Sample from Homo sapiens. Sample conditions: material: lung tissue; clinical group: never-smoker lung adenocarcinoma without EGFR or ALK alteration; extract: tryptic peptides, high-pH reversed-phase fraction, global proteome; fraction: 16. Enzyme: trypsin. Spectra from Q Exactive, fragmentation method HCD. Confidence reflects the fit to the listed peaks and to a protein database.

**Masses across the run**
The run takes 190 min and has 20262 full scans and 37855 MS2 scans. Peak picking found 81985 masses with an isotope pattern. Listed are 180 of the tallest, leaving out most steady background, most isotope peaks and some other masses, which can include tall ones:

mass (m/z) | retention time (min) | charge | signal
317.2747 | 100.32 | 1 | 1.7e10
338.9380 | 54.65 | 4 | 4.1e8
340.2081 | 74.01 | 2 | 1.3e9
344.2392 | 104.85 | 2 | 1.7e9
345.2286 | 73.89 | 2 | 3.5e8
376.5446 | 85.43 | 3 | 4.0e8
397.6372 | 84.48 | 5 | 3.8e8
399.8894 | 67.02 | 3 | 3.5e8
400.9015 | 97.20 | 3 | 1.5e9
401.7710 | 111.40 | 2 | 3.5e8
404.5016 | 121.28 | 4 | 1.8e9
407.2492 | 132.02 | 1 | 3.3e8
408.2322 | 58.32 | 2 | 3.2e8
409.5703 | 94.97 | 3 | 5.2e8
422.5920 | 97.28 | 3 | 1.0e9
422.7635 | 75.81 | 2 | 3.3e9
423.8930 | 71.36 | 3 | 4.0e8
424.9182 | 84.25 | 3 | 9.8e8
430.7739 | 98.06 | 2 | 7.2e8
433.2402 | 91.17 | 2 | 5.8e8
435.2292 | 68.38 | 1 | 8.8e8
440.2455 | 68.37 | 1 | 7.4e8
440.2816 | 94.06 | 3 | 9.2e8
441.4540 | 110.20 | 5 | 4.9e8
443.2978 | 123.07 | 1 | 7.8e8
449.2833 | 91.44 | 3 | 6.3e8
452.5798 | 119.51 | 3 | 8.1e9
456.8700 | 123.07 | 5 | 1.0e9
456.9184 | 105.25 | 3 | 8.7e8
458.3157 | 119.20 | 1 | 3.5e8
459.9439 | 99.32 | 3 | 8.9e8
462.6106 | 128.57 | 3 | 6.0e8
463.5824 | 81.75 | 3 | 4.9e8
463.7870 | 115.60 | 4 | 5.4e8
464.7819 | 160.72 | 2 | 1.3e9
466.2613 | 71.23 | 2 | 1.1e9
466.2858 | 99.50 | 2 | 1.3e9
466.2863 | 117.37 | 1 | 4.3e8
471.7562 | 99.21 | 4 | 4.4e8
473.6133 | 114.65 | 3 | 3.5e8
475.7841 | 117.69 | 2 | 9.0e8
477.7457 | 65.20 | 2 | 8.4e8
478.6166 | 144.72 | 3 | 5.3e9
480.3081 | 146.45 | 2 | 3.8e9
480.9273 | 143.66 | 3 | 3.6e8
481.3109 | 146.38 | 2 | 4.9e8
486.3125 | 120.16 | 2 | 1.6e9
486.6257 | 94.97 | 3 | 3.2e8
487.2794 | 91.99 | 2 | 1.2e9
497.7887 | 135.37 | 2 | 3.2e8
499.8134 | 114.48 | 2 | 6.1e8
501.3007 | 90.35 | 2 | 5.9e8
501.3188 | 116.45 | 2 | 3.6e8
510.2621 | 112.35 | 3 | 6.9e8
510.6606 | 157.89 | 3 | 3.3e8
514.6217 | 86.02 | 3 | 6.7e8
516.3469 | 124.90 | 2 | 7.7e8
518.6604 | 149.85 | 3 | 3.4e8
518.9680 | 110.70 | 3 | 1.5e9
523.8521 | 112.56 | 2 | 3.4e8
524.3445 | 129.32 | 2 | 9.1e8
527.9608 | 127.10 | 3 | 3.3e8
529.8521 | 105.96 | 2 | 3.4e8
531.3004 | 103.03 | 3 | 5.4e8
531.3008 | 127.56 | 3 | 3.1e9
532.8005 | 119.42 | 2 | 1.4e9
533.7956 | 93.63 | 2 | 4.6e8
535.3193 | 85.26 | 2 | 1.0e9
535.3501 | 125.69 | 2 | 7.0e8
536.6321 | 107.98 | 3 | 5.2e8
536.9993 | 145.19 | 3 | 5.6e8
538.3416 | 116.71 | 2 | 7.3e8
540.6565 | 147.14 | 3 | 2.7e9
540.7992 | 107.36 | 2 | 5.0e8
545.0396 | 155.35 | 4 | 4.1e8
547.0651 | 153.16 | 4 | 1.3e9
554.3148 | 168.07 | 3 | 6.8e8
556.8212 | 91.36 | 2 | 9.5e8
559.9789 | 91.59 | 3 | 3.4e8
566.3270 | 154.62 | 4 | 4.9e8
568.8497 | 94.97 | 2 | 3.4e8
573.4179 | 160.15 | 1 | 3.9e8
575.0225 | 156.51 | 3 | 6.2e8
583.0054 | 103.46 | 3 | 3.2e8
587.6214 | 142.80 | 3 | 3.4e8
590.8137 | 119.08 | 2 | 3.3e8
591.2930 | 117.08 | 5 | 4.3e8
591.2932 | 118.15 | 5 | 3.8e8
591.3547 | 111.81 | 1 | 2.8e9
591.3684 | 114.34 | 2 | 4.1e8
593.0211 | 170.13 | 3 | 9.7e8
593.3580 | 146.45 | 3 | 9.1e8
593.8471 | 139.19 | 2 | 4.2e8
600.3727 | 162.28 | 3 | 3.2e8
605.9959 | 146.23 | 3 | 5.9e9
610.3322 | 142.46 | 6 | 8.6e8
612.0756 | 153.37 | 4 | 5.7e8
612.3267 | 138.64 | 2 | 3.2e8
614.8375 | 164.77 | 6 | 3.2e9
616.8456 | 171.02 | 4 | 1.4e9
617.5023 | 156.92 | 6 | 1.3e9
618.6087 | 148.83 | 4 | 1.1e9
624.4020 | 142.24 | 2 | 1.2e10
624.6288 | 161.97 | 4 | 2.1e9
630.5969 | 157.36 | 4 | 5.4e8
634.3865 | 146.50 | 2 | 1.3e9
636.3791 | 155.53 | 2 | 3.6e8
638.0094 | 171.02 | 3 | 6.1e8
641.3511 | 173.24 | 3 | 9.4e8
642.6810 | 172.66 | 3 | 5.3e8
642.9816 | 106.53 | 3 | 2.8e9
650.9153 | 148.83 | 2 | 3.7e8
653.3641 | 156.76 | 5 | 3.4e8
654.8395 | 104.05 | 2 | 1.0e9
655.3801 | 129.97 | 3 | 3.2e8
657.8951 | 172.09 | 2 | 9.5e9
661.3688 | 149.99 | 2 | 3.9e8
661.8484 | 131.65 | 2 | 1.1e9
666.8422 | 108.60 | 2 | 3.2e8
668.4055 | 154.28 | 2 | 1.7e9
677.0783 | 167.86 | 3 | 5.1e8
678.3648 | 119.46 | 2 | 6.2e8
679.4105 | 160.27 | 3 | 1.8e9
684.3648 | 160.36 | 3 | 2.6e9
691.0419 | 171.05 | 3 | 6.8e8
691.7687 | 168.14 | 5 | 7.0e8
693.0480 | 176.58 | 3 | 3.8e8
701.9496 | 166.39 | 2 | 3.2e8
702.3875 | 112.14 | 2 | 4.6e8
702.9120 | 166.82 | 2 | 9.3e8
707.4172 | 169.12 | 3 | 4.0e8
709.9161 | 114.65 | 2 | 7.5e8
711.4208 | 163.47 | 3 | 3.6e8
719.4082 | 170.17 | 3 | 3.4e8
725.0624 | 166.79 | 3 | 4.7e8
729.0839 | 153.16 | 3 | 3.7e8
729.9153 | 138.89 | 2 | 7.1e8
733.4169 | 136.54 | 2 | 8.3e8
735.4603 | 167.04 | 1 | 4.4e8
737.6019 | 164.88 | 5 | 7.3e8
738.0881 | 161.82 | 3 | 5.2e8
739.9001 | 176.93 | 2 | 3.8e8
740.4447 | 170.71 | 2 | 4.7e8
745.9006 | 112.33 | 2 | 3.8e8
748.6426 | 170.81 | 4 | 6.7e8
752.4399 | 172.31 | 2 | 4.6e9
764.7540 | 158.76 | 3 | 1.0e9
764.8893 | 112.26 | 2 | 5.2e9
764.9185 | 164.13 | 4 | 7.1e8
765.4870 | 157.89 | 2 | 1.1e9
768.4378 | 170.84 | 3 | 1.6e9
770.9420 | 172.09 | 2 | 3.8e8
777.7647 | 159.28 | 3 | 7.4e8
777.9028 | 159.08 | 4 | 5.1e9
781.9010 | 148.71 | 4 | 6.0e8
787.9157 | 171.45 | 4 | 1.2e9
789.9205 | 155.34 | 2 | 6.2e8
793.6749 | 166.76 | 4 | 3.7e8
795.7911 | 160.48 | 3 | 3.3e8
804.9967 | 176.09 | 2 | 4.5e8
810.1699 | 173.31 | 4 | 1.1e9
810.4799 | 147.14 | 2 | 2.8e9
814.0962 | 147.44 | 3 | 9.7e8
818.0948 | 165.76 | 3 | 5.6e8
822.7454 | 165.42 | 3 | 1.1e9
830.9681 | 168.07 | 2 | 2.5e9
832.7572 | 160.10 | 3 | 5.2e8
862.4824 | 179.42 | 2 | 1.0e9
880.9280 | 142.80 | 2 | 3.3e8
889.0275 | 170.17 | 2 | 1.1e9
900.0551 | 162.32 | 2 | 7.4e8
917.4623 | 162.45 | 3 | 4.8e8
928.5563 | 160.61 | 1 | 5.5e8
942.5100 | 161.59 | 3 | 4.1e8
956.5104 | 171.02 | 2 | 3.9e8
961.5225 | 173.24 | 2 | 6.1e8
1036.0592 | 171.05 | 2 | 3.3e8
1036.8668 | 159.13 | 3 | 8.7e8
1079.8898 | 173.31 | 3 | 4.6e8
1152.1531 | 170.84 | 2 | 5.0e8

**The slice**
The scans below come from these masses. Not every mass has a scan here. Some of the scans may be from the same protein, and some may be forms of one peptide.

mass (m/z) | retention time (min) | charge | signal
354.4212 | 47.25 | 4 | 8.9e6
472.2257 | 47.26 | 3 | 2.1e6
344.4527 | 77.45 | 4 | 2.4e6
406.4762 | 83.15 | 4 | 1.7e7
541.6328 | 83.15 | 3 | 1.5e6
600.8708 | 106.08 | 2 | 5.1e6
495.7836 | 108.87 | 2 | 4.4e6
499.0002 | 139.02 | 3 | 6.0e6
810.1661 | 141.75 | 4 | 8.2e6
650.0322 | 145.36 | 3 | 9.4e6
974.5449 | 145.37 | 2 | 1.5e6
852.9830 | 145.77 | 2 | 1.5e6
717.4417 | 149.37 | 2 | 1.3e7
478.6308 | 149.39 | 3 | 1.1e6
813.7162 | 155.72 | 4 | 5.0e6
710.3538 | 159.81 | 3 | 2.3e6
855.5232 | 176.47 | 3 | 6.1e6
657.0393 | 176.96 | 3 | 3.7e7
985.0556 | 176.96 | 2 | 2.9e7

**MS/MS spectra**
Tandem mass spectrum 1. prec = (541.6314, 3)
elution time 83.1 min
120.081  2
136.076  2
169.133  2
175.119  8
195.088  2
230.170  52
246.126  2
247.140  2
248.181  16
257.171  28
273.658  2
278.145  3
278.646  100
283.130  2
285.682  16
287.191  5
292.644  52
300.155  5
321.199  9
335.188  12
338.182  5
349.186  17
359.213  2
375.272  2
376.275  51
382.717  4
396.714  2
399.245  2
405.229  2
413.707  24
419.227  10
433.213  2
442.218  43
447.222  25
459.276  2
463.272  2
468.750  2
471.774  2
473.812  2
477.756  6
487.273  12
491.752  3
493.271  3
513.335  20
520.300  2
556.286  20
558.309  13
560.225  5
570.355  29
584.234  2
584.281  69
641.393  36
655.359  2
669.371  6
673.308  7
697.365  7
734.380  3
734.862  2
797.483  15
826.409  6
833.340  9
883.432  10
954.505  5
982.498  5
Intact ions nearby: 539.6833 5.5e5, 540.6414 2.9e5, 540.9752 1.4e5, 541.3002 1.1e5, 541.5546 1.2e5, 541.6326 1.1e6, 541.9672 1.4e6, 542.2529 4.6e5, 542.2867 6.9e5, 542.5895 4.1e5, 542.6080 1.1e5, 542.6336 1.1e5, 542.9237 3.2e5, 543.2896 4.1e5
Candidates:
1. (tmt)-GC(cam)HLEGVAGHK(tmt): firm
From: Endoglin (ENG, P17813)
Assigned peaks:
376.275 → y1
513.335 → y2
257.171 → y2(2+)
570.355 → y3
285.682 → y3(2+)
641.393 → y4
321.199 → y4(2+)
797.483 → y6
399.245 → y6(2+)
287.191 → b1
447.222 → b2
584.281 → b3
292.644 → b3(2+)
697.365 → b4
349.186 → b4(2+)
826.409 → b5
413.707 → b5(2+)
883.432 → b6
442.218 → b6(2+)
982.498 → b7
491.752 → b7(2+)
433.213 → b6-H2O(2+)
419.227 → a2
556.286 → a3
669.371 → a4
954.505 → a7
195.088 → internal GH
300.155 → internal LEG
230.170 → intact tag

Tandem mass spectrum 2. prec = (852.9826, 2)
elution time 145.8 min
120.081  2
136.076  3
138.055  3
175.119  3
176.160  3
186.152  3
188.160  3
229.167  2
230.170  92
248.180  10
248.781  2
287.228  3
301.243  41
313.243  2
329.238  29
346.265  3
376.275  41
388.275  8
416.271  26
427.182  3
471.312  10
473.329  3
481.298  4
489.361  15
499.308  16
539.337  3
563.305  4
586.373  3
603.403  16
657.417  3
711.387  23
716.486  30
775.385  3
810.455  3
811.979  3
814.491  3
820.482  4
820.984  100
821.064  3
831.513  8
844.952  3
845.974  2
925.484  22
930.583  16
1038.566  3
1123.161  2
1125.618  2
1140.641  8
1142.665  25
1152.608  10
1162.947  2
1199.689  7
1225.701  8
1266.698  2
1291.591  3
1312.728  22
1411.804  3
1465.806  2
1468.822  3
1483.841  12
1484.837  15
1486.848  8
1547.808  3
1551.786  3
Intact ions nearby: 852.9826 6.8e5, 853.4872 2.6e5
Candidates:
1. (tmt)-VSM(ox)PDVDLNLK(tmt): firm
From: Neuroblast differentiation-associated protein AHNAK (AHNAK, Q09666)
Assigned peaks:
376.275 → y1
489.361 → y2
603.403 → y3
716.486 → y4
831.513 → y5
930.583 → y6
1142.665 → y8
329.238 → b1
416.271 → b2
563.305 → b3
775.385 → b5
586.373 → y3-NH3
814.491 → y5-NH3
1225.701 → y9-CH4SO
1312.728 → y10-CH4SO
499.308 → b3-CH4SO
711.387 → b5-CH4SO
810.455 → b6-CH4SO
925.484 → b7-CH4SO
1038.566 → b8-CH4SO
1152.608 → b9-CH4SO
301.243 → a1
388.275 → a2
820.984 → p-CH4SO(2+)
427.182 → internal PDVD
230.170 → intact tag

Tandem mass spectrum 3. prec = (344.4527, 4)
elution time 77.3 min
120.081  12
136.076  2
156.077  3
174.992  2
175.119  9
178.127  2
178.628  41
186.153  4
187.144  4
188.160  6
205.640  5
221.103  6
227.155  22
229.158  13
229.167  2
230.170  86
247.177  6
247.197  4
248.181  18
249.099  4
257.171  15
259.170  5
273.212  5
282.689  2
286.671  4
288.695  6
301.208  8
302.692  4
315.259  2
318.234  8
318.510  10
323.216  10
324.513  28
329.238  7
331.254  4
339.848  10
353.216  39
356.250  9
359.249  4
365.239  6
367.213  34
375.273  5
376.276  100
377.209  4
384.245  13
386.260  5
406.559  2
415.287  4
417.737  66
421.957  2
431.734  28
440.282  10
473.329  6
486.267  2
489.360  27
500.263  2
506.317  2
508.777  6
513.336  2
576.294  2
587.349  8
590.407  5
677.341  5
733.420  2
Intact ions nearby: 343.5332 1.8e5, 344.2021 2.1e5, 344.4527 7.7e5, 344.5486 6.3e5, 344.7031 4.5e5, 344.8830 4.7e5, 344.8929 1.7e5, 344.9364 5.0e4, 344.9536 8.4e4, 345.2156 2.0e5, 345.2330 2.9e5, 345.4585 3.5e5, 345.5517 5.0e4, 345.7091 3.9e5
Candidates:
1. (tmt)-ARFEEHK(tmt): firm
From: NADH dehydrogenase [ubiquinone] 1 beta subcomplex subunit 9 (NDUFB9, Q9Y6M9)
Assigned peaks:
376.276 → y1
513.336 → y2
257.171 → y2(2+)
301.208 → b1
229.158 → b2(2+)
302.692 → b3(2+)
733.420 → b4
367.213 → b4(2+)
431.734 → b5(2+)
500.263 → b6(2+)
359.249 → y1-NH3
377.209 → y4-H2O(2+)
440.282 → b2-NH3
587.349 → b3-NH3
273.212 → a1
120.081 → F immonium
230.170 → intact tag

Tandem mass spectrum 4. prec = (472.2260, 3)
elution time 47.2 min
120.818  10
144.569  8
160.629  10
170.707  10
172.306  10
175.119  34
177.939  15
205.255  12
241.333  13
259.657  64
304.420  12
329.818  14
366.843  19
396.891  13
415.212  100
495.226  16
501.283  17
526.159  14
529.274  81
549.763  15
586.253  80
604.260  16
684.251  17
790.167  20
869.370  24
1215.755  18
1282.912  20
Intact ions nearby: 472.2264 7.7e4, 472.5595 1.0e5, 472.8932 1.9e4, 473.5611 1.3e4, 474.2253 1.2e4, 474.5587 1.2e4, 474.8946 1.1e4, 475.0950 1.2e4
Candidates:
1. (tmt)-RC(cam)PADC(cam)HNR: good
From: Tenascin (TNC, P24821)
Assigned peaks:
175.119 → y1
586.253 → y4
869.370 → y7
415.212 → b5(2+)
495.226 → b6(2+)
684.251 → y5-NH3
529.274 → b2-NH3

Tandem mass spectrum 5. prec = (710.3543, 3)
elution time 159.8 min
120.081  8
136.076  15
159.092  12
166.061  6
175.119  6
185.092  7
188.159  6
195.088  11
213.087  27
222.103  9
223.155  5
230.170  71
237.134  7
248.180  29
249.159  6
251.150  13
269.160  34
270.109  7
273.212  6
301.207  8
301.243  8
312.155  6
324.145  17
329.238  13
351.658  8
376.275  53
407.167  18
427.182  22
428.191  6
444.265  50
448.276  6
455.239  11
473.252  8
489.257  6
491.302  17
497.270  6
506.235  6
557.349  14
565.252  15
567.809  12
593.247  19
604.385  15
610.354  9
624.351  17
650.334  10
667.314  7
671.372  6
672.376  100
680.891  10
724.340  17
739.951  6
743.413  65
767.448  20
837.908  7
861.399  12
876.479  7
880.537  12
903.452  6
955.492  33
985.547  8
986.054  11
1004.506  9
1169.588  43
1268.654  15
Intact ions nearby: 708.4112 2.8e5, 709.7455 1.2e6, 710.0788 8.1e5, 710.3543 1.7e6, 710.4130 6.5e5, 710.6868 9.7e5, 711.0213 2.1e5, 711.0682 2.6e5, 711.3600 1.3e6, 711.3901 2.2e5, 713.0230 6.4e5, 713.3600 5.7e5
Candidates:
1. (tmt)-VDIDAPDVDVHGPDWHL: firm
From: Neuroblast differentiation-associated protein AHNAK (AHNAK, Q09666)
Assigned peaks:
269.160 → y2
455.239 → y3
667.314 → y5
724.340 → y6
861.399 → y7
329.238 → b1
444.265 → b2
557.349 → b3
672.376 → b4
743.413 → b5
955.492 → b7
1169.588 → b9
1268.654 → b10
837.908 → b14(2+)
251.150 → y2-H2O
301.243 → a1
185.092 → internal PD-CO
195.088 → internal HG
213.087 → internal PD
237.134 → internal VH
270.109 → internal GPD
312.155 → internal PDV
324.145 → internal WH
407.167 → internal HGPD
427.182 → internal PDVD
159.092 → W immonium
230.170 → intact tag

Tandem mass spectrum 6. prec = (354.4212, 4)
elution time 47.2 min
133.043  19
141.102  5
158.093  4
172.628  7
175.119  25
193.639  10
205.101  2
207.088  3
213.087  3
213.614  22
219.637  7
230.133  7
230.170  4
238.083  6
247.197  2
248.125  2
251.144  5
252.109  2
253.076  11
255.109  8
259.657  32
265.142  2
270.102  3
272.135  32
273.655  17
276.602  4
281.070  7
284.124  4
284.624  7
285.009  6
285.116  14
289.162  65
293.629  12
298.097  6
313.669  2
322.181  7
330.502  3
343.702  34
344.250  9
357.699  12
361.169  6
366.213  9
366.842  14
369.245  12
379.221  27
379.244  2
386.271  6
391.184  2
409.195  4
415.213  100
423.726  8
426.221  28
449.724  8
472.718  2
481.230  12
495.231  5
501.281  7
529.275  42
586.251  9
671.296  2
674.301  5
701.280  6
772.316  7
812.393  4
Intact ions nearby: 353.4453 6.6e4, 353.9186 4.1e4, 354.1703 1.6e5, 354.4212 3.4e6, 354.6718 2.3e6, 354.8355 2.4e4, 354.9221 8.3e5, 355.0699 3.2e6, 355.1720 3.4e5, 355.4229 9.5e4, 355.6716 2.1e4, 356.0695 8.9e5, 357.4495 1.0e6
The same neutral mass as scan 4, at another charge and at about the same time. The peaks in common include scan 4's b5(2+), b6(2+), y1 and y4.
Candidates:
1. (tmt)-RC(cam)PADC(cam)HNR: firm
From: Tenascin (TNC, P24821)
Assigned peaks:
175.119 → y1
289.162 → y2
426.221 → y3
213.614 → y3(2+)
586.251 → y4
293.629 → y4(2+)
701.280 → y5
772.316 → y6
386.271 → b1
193.639 → b1(2+)
273.655 → b2(2+)
322.181 → b3(2+)
357.699 → b4(2+)
415.213 → b5(2+)
495.231 → b6(2+)
158.093 → y1-NH3
272.135 → y2-NH3
409.195 → y3-NH3
205.101 → y3-NH3(2+)
285.116 → y4-NH3(2+)
529.275 → b2-NH3
265.142 → b2-NH3(2+)
313.669 → b3-NH3(2+)
812.393 → b5-NH3
252.109 → internal HN
270.102 → internal C(cam)H-CO
284.124 → internal PAD
298.097 → internal C(cam)H
133.043 → C(cam) immonium
230.170 → intact tag

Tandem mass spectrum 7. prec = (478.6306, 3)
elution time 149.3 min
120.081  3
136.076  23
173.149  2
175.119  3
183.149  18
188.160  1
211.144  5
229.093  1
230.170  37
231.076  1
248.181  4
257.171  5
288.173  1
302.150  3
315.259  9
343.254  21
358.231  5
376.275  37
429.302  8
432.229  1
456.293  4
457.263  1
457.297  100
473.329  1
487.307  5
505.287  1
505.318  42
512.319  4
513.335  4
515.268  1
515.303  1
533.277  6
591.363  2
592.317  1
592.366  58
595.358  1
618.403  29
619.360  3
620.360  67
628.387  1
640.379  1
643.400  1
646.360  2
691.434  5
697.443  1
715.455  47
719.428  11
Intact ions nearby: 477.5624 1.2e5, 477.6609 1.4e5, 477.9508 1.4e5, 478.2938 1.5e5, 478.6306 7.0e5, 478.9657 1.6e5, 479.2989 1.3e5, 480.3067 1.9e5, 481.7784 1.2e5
Candidates:
1. (tmt)-LNYVPLEK(tmt): firm
From: Probable ATP-dependent RNA helicase DDX46 (DDX46, Q7L014)
Assigned peaks:
376.275 → y1
505.318 → y2
618.403 → y3
715.455 → y4
358.231 → y4(2+)
343.254 → b1
457.297 → b2
620.360 → b3
719.428 → b4
487.307 → y2-H2O
697.443 → y4-H2O
315.259 → a1
429.302 → a2
592.366 → a3
691.434 → a4
183.149 → internal PL-CO
211.144 → internal PL
136.076 → Y immonium
230.170 → intact tag

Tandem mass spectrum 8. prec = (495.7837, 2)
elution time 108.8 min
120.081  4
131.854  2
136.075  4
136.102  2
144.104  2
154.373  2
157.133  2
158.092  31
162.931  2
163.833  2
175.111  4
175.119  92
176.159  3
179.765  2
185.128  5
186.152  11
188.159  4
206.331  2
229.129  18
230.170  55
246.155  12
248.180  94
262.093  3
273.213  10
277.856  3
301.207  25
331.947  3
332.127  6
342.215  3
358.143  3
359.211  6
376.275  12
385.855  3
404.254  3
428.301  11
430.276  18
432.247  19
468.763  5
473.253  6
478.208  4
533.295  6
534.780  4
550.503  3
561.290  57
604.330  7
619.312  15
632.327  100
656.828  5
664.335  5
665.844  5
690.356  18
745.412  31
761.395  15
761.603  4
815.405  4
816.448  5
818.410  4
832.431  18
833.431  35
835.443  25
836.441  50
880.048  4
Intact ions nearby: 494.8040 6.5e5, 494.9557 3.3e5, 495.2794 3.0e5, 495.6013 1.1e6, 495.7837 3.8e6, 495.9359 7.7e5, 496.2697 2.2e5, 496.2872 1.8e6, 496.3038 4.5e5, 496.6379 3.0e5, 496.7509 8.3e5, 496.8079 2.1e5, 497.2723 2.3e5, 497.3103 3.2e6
Candidates:
1. (tmt)-AMEALAR: firm
From: Probable ATP-dependent RNA helicase DDX46 (DDX46, Q7L014)
Assigned peaks:
175.119 → y1
246.155 → y2
430.276 → y4
690.356 → y6
301.207 → b1
432.247 → b2
561.290 → b3
632.327 → b4
745.412 → b5
816.448 → b6
158.092 → y1-NH3
229.129 → y2-NH3
342.215 → y3-NH3
273.213 → a1
404.254 → a2
533.295 → a3
604.330 → a4
157.133 → internal AL-CO
185.128 → internal AL
332.127 → internal MEA
230.170 → intact tag

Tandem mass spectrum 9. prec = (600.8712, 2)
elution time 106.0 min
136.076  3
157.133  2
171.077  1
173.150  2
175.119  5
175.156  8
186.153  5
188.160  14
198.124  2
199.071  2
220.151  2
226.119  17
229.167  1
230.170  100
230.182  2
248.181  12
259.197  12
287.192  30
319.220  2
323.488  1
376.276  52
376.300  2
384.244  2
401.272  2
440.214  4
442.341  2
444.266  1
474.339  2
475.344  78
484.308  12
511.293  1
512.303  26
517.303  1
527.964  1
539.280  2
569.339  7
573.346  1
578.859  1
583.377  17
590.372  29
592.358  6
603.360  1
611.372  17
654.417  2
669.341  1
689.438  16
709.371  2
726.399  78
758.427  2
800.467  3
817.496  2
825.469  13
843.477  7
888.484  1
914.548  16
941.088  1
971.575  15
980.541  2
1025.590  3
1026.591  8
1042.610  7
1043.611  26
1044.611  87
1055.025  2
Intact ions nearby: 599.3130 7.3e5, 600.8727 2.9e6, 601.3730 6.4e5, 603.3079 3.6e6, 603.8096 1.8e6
Candidates:
1. (tmt)-GPQVDVK(tmt): firm
From: Neuroblast differentiation-associated protein AHNAK (AHNAK, Q09666) (or a close relative)
Assigned peaks:
376.276 → y1
475.344 → y2
590.372 → y3
689.438 → y4
817.496 → y5
914.548 → y6
287.192 → b1
384.244 → b2
512.303 → b3
611.372 → b4
726.399 → b5
825.469 → b6
573.346 → y3-NH3
800.467 → y5-NH3
709.371 → b5-NH3
259.197 → a1
484.308 → a3
583.377 → a4
592.358 → p-NH3(2+)
198.124 → internal PQ-CO
226.119 → internal PQ
440.214 → internal PQVD
539.280 → internal PQVDV
230.170 → intact tag

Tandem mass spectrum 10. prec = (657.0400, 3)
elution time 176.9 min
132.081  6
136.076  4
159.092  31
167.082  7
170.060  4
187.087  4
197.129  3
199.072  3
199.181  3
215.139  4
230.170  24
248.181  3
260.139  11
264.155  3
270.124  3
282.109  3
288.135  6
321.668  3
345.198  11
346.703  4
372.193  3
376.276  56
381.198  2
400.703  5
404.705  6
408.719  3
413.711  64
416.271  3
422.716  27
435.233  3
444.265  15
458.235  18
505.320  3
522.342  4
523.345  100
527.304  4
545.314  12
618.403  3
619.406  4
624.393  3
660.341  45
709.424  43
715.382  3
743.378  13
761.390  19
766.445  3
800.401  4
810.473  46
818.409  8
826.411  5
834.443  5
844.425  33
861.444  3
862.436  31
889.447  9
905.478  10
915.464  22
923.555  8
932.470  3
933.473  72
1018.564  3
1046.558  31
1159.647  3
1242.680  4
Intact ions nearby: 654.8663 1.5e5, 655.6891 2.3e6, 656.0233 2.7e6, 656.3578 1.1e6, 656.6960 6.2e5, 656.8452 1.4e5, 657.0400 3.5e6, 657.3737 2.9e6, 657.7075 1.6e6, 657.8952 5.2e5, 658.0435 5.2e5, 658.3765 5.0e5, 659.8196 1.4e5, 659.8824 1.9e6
Candidates:
1. (tmt)-DVTDTTALITWFK(tmt): firm
From: Tenascin (TNC, P24821)
Assigned peaks:
376.276 → y1
523.345 → y2
709.424 → y3
810.473 → y4
923.555 → y5
345.198 → b1
444.265 → b2
545.314 → b3
660.341 → b4
761.390 → b5
862.436 → b6
933.473 → b7
1046.558 → b8
1159.647 → b9
346.703 → y3-NH3(2+)
527.304 → b3-H2O
743.378 → b5-H2O
844.425 → b6-H2O
915.464 → b7-H2O
1242.680 → b10-H2O
416.271 → a2
834.443 → a6
905.478 → a7
1018.564 → a8
197.129 → internal IT-H2O
215.139 → internal IT
260.139 → internal TW-CO
270.124 → internal TW-H2O
288.135 → internal TW
159.092 → W immonium
230.170 → intact tag

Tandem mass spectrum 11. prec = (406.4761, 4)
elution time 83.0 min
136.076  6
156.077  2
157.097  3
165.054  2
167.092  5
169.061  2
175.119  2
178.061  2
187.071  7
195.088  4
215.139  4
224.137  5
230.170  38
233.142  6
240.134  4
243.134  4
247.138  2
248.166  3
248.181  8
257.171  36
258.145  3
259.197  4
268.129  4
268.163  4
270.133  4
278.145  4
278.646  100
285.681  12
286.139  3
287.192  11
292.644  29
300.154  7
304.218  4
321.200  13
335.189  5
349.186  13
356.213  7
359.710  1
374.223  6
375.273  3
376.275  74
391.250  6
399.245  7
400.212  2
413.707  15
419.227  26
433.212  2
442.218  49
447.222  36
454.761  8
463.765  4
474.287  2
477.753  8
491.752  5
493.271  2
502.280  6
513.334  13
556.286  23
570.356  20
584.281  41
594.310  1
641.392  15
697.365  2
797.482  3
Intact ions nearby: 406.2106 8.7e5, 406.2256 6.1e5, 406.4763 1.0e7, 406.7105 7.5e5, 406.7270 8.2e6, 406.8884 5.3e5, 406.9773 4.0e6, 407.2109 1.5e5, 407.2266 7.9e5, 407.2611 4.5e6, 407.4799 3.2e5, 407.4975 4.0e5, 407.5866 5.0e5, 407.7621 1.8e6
Same neutral mass as scan 1, in a different charge state and at about the same time. Shared peaks include scan 1's y2, y2(2+), y3, y3(2+), y4, y4(2+), y6 and y6(2+).
Candidates:
1. (tmt)-GC(cam)HLEGVAGHK(tmt): firm
From: Endoglin (ENG, P17813)
Assigned peaks:
376.275 → y1
513.334 → y2
257.171 → y2(2+)
570.356 → y3
285.681 → y3(2+)
641.392 → y4
321.200 → y4(2+)
797.482 → y6
399.245 → y6(2+)
463.765 → y7(2+)
287.192 → b1
447.222 → b2
584.281 → b3
292.644 → b3(2+)
697.365 → b4
349.186 → b4(2+)
413.707 → b5(2+)
442.218 → b6(2+)
491.752 → b7(2+)
454.761 → y7-H2O(2+)
433.212 → b6-H2O(2+)
259.197 → a1
419.227 → a2
556.286 → a3
157.097 → internal GV
167.092 → internal GH-CO
169.061 → internal EG-H2O
187.071 → internal EG
195.088 → internal GH
215.139 → internal LE-CO
243.134 → internal LE
268.129 → internal EGV-H2O
286.139 → internal EGV
300.154 → internal LEG
230.170 → intact tag

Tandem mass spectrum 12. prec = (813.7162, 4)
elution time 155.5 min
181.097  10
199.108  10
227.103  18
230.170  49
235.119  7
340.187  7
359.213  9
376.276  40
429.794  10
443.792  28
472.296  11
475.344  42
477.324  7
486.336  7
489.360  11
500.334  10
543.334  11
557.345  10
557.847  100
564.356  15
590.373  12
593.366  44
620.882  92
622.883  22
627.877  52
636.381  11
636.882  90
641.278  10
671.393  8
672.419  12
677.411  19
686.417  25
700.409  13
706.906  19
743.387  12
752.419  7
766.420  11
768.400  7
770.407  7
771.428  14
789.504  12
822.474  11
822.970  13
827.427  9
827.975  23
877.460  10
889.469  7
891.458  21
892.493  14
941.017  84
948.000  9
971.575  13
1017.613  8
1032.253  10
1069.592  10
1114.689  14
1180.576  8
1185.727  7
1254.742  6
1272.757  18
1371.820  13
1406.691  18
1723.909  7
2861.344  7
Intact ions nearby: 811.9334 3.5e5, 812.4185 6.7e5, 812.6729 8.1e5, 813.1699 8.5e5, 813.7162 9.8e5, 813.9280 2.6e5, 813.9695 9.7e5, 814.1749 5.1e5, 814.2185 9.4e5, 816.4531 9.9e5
Compared with scan 9, the neutral mass is about 2051.11 Da heavier. Recurring here: that scan's y1, y2 and y3.
Candidates:
1. (tmt)-LK(tmt)GEIDASVPELEGDLRGPQVDVK(tmt): firm
From: Neuroblast differentiation-associated protein AHNAK (AHNAK, Q09666)
Assigned peaks:
376.276 → y1
475.344 → y2
590.373 → y3
971.575 → y7
620.882 → y9(2+)
706.906 → y11(2+)
771.428 → y12(2+)
827.975 → y13(2+)
892.493 → y14(2+)
941.017 → y15(2+)
1069.592 → y18(2+)
443.792 → b4(2+)
500.334 → b5(2+)
1114.689 → b6
557.847 → b6(2+)
1185.727 → b7
593.366 → b7(2+)
1272.757 → b8
636.882 → b8(2+)
1371.820 → b9
686.417 → b9(2+)
672.419 → y4-NH3
1254.742 → b8-H2O
627.877 → b8-H2O(2+)
677.411 → b9-H2O(2+)
199.108 → internal PE-CO
227.103 → internal PE
340.187 → internal PEL
641.278 → internal PELEGD
230.170 → intact tag

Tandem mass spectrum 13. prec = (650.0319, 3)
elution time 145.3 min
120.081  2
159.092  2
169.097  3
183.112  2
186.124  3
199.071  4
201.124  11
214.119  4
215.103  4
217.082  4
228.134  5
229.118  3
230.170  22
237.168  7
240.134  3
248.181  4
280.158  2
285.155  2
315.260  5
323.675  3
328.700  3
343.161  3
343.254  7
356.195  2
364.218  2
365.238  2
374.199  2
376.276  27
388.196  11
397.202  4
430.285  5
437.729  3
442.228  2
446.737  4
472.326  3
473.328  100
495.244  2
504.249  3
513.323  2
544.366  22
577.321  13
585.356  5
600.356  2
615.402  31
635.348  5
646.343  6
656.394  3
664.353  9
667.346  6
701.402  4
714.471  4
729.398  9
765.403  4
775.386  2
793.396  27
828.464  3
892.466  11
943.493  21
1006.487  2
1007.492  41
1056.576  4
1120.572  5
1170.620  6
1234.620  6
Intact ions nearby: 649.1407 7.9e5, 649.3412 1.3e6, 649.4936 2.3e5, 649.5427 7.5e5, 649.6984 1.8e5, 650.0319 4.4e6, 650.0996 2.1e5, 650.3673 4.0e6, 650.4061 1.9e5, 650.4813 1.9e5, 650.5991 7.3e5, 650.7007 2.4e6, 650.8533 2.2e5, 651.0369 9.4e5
Candidates:
1. (tmt)-ISM(ox)SEVDLNVAAPK(tmt): firm
From: Neuroblast differentiation-associated protein AHNAK (AHNAK, Q09666)
Assigned peaks:
376.276 → y1
473.328 → y2
237.168 → y2(2+)
544.366 → y3
615.402 → y4
714.471 → y5
343.254 → b1
430.285 → b2
577.321 → b3
664.353 → b4
793.396 → b5
892.466 → b6
1007.492 → b7
1120.572 → b8
1234.620 → b9
513.323 → b3-CH4SO
600.356 → b4-CH4SO
646.343 → b4-H2O
729.398 → b5-CH4SO
775.386 → b5-H2O
828.464 → b6-CH4SO
943.493 → b7-CH4SO
1056.576 → b8-CH4SO
1170.620 → b9-CH4SO
315.260 → a1
765.403 → a5
169.097 → internal AP
186.124 → internal NV-CO
199.071 → internal SE-H2O
201.124 → internal EV-CO
214.119 → internal NV
215.103 → internal VD
217.082 → internal SE
228.134 → internal LN
229.118 → internal EV
240.134 → internal AAP
285.155 → internal NVA
343.161 → internal DLN
356.195 → internal NVAA
442.228 → internal VDLN
230.170 → intact tag

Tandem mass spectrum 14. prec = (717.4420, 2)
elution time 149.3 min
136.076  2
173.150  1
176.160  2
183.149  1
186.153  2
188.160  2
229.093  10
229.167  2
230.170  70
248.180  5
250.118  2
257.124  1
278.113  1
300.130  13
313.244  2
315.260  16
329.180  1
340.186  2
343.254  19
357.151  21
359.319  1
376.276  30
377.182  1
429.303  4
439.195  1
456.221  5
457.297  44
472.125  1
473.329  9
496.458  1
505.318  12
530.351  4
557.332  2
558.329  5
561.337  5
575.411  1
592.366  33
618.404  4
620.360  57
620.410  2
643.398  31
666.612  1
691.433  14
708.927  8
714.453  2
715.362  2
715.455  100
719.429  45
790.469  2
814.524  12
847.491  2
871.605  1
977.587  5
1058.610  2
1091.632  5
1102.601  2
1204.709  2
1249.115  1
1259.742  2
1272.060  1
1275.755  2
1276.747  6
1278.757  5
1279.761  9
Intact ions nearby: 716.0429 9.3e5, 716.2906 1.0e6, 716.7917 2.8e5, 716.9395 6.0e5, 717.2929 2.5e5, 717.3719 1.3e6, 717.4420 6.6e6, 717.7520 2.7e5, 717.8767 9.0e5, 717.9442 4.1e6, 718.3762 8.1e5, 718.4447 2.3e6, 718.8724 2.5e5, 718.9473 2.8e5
The same neutral mass as scan 7, in a different charge state and at about the same time. Shared peaks include scan 7's b1, b2, b3, b4, y1, y2, y3 and y4.
Candidates:
1. (tmt)-LNYVPLEK(tmt): firm
From: Probable ATP-dependent RNA helicase DDX46 (DDX46, Q7L014)
Assigned peaks:
376.276 → y1
505.318 → y2
618.404 → y3
715.455 → y4
814.524 → y5
977.587 → y6
1091.632 → y7
343.254 → b1
457.297 → b2
620.360 → b3
719.429 → b4
1058.610 → b7
315.260 → a1
429.303 → a2
592.366 → a3
691.433 → a4
708.927 → p-NH3(2+)
250.118 → internal NY-CO
278.113 → internal NY
340.186 → internal PLE
377.182 → internal NYV
136.076 → Y immonium
230.170 → intact tag

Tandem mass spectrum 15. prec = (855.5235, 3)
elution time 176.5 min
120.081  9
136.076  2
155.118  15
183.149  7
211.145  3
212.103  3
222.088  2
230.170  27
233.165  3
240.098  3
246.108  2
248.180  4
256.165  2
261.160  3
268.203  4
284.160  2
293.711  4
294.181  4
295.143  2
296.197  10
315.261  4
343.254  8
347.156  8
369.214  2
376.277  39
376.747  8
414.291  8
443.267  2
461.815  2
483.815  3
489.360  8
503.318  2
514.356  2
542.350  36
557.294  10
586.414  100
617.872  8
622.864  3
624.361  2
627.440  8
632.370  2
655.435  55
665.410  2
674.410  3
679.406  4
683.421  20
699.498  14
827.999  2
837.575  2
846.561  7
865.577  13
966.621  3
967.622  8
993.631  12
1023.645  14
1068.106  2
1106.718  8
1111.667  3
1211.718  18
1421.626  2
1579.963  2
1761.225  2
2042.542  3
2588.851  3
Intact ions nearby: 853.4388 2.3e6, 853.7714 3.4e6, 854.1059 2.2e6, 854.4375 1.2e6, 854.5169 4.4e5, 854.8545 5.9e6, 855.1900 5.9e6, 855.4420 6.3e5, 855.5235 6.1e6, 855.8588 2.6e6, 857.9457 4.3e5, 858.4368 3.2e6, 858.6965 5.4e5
Candidates:
1. (tmt)-IAQLPLTGSM(ox)SIIFFLPLK(tmt) via the M+1 peak: good
From: Pigment epithelium-derived factor (SERPINF1, P36955)
Assigned peaks:
376.277 → y1
489.360 → y2
586.414 → y3
293.711 → y3(2+)
699.498 → y4
846.561 → y5
993.631 → y6
1106.718 → y7
343.254 → b1
414.291 → b2
542.350 → b3
655.435 → b4
865.577 → b6
966.621 → b7
1023.645 → b8
315.261 → a1
514.356 → a3
627.440 → a4
837.575 → a6
183.149 → internal LP-CO
211.145 → internal LP
233.165 → internal IF-CO
246.108 → internal TGS
261.160 → internal IF
295.143 → internal FF
369.214 → internal PLTG
120.081 → F immonium
230.170 → intact tag
967.622 → b7+i

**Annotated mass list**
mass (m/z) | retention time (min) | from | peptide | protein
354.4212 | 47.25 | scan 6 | (tmt)-RC(cam)PADC(cam)HNR | TNC
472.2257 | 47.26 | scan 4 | (tmt)-RC(cam)PADC(cam)HNR | TNC
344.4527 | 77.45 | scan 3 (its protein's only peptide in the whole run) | (tmt)-ARFEEHK(tmt) | NDUFB9 (rests on one peptide)
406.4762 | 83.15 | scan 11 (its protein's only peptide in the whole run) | (tmt)-GC(cam)HLEGVAGHK(tmt) | ENG (rests on one peptide)
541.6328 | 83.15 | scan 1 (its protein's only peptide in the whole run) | (tmt)-GC(cam)HLEGVAGHK(tmt) | ENG (rests on one peptide)
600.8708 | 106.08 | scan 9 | (tmt)-GPQVDVK(tmt) | AHNAK (or a close relative)
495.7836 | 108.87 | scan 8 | (tmt)-AMEALAR | DDX46
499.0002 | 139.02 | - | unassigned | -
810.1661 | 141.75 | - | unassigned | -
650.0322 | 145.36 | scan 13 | (tmt)-ISM(ox)SEVDLNVAAPK(tmt) | AHNAK
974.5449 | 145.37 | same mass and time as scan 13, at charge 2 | (tmt)-ISM(ox)SEVDLNVAAPK(tmt) | AHNAK
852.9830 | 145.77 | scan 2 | (tmt)-VSM(ox)PDVDLNLK(tmt) | AHNAK
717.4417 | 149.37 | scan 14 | (tmt)-LNYVPLEK(tmt) | DDX46
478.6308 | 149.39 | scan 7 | (tmt)-LNYVPLEK(tmt) | DDX46
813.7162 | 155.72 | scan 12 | (tmt)-LK(tmt)GEIDASVPELEGDLRGPQVDVK(tmt) | AHNAK
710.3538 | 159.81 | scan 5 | (tmt)-VDIDAPDVDVHGPDWHL | AHNAK
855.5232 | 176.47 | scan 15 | (tmt)-IAQLPLTGSM(ox)SIIFFLPLK(tmt) via the M+1 peak | SERPINF1
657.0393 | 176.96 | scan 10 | (tmt)-DVTDTTALITWFK(tmt) | TNC
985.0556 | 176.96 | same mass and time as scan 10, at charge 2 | (tmt)-DVTDTTALITWFK(tmt) | TNC

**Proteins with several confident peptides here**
- Scans 2, 5, 9, 12 and 13: 5 peptides of Neuroblast differentiation-associated protein AHNAK (AHNAK, Q09666). These scans cover residues 569-582, 731-747, 1781-1791 and 1795-1818 of its 5890 residues. 1 of the peptides could also come from a close relative.
- Scans 4, 6 and 10: 2 peptides of Tenascin (TNC, P24821). These scans cover residues 376-384 and 813-825 of its 2201 residues.
- Scans 7, 8 and 14: 2 peptides of Probable ATP-dependent RNA helicase DDX46 (DDX46, Q7L014). These scans cover residues 566-572 and 908-915 of its 1031 residues.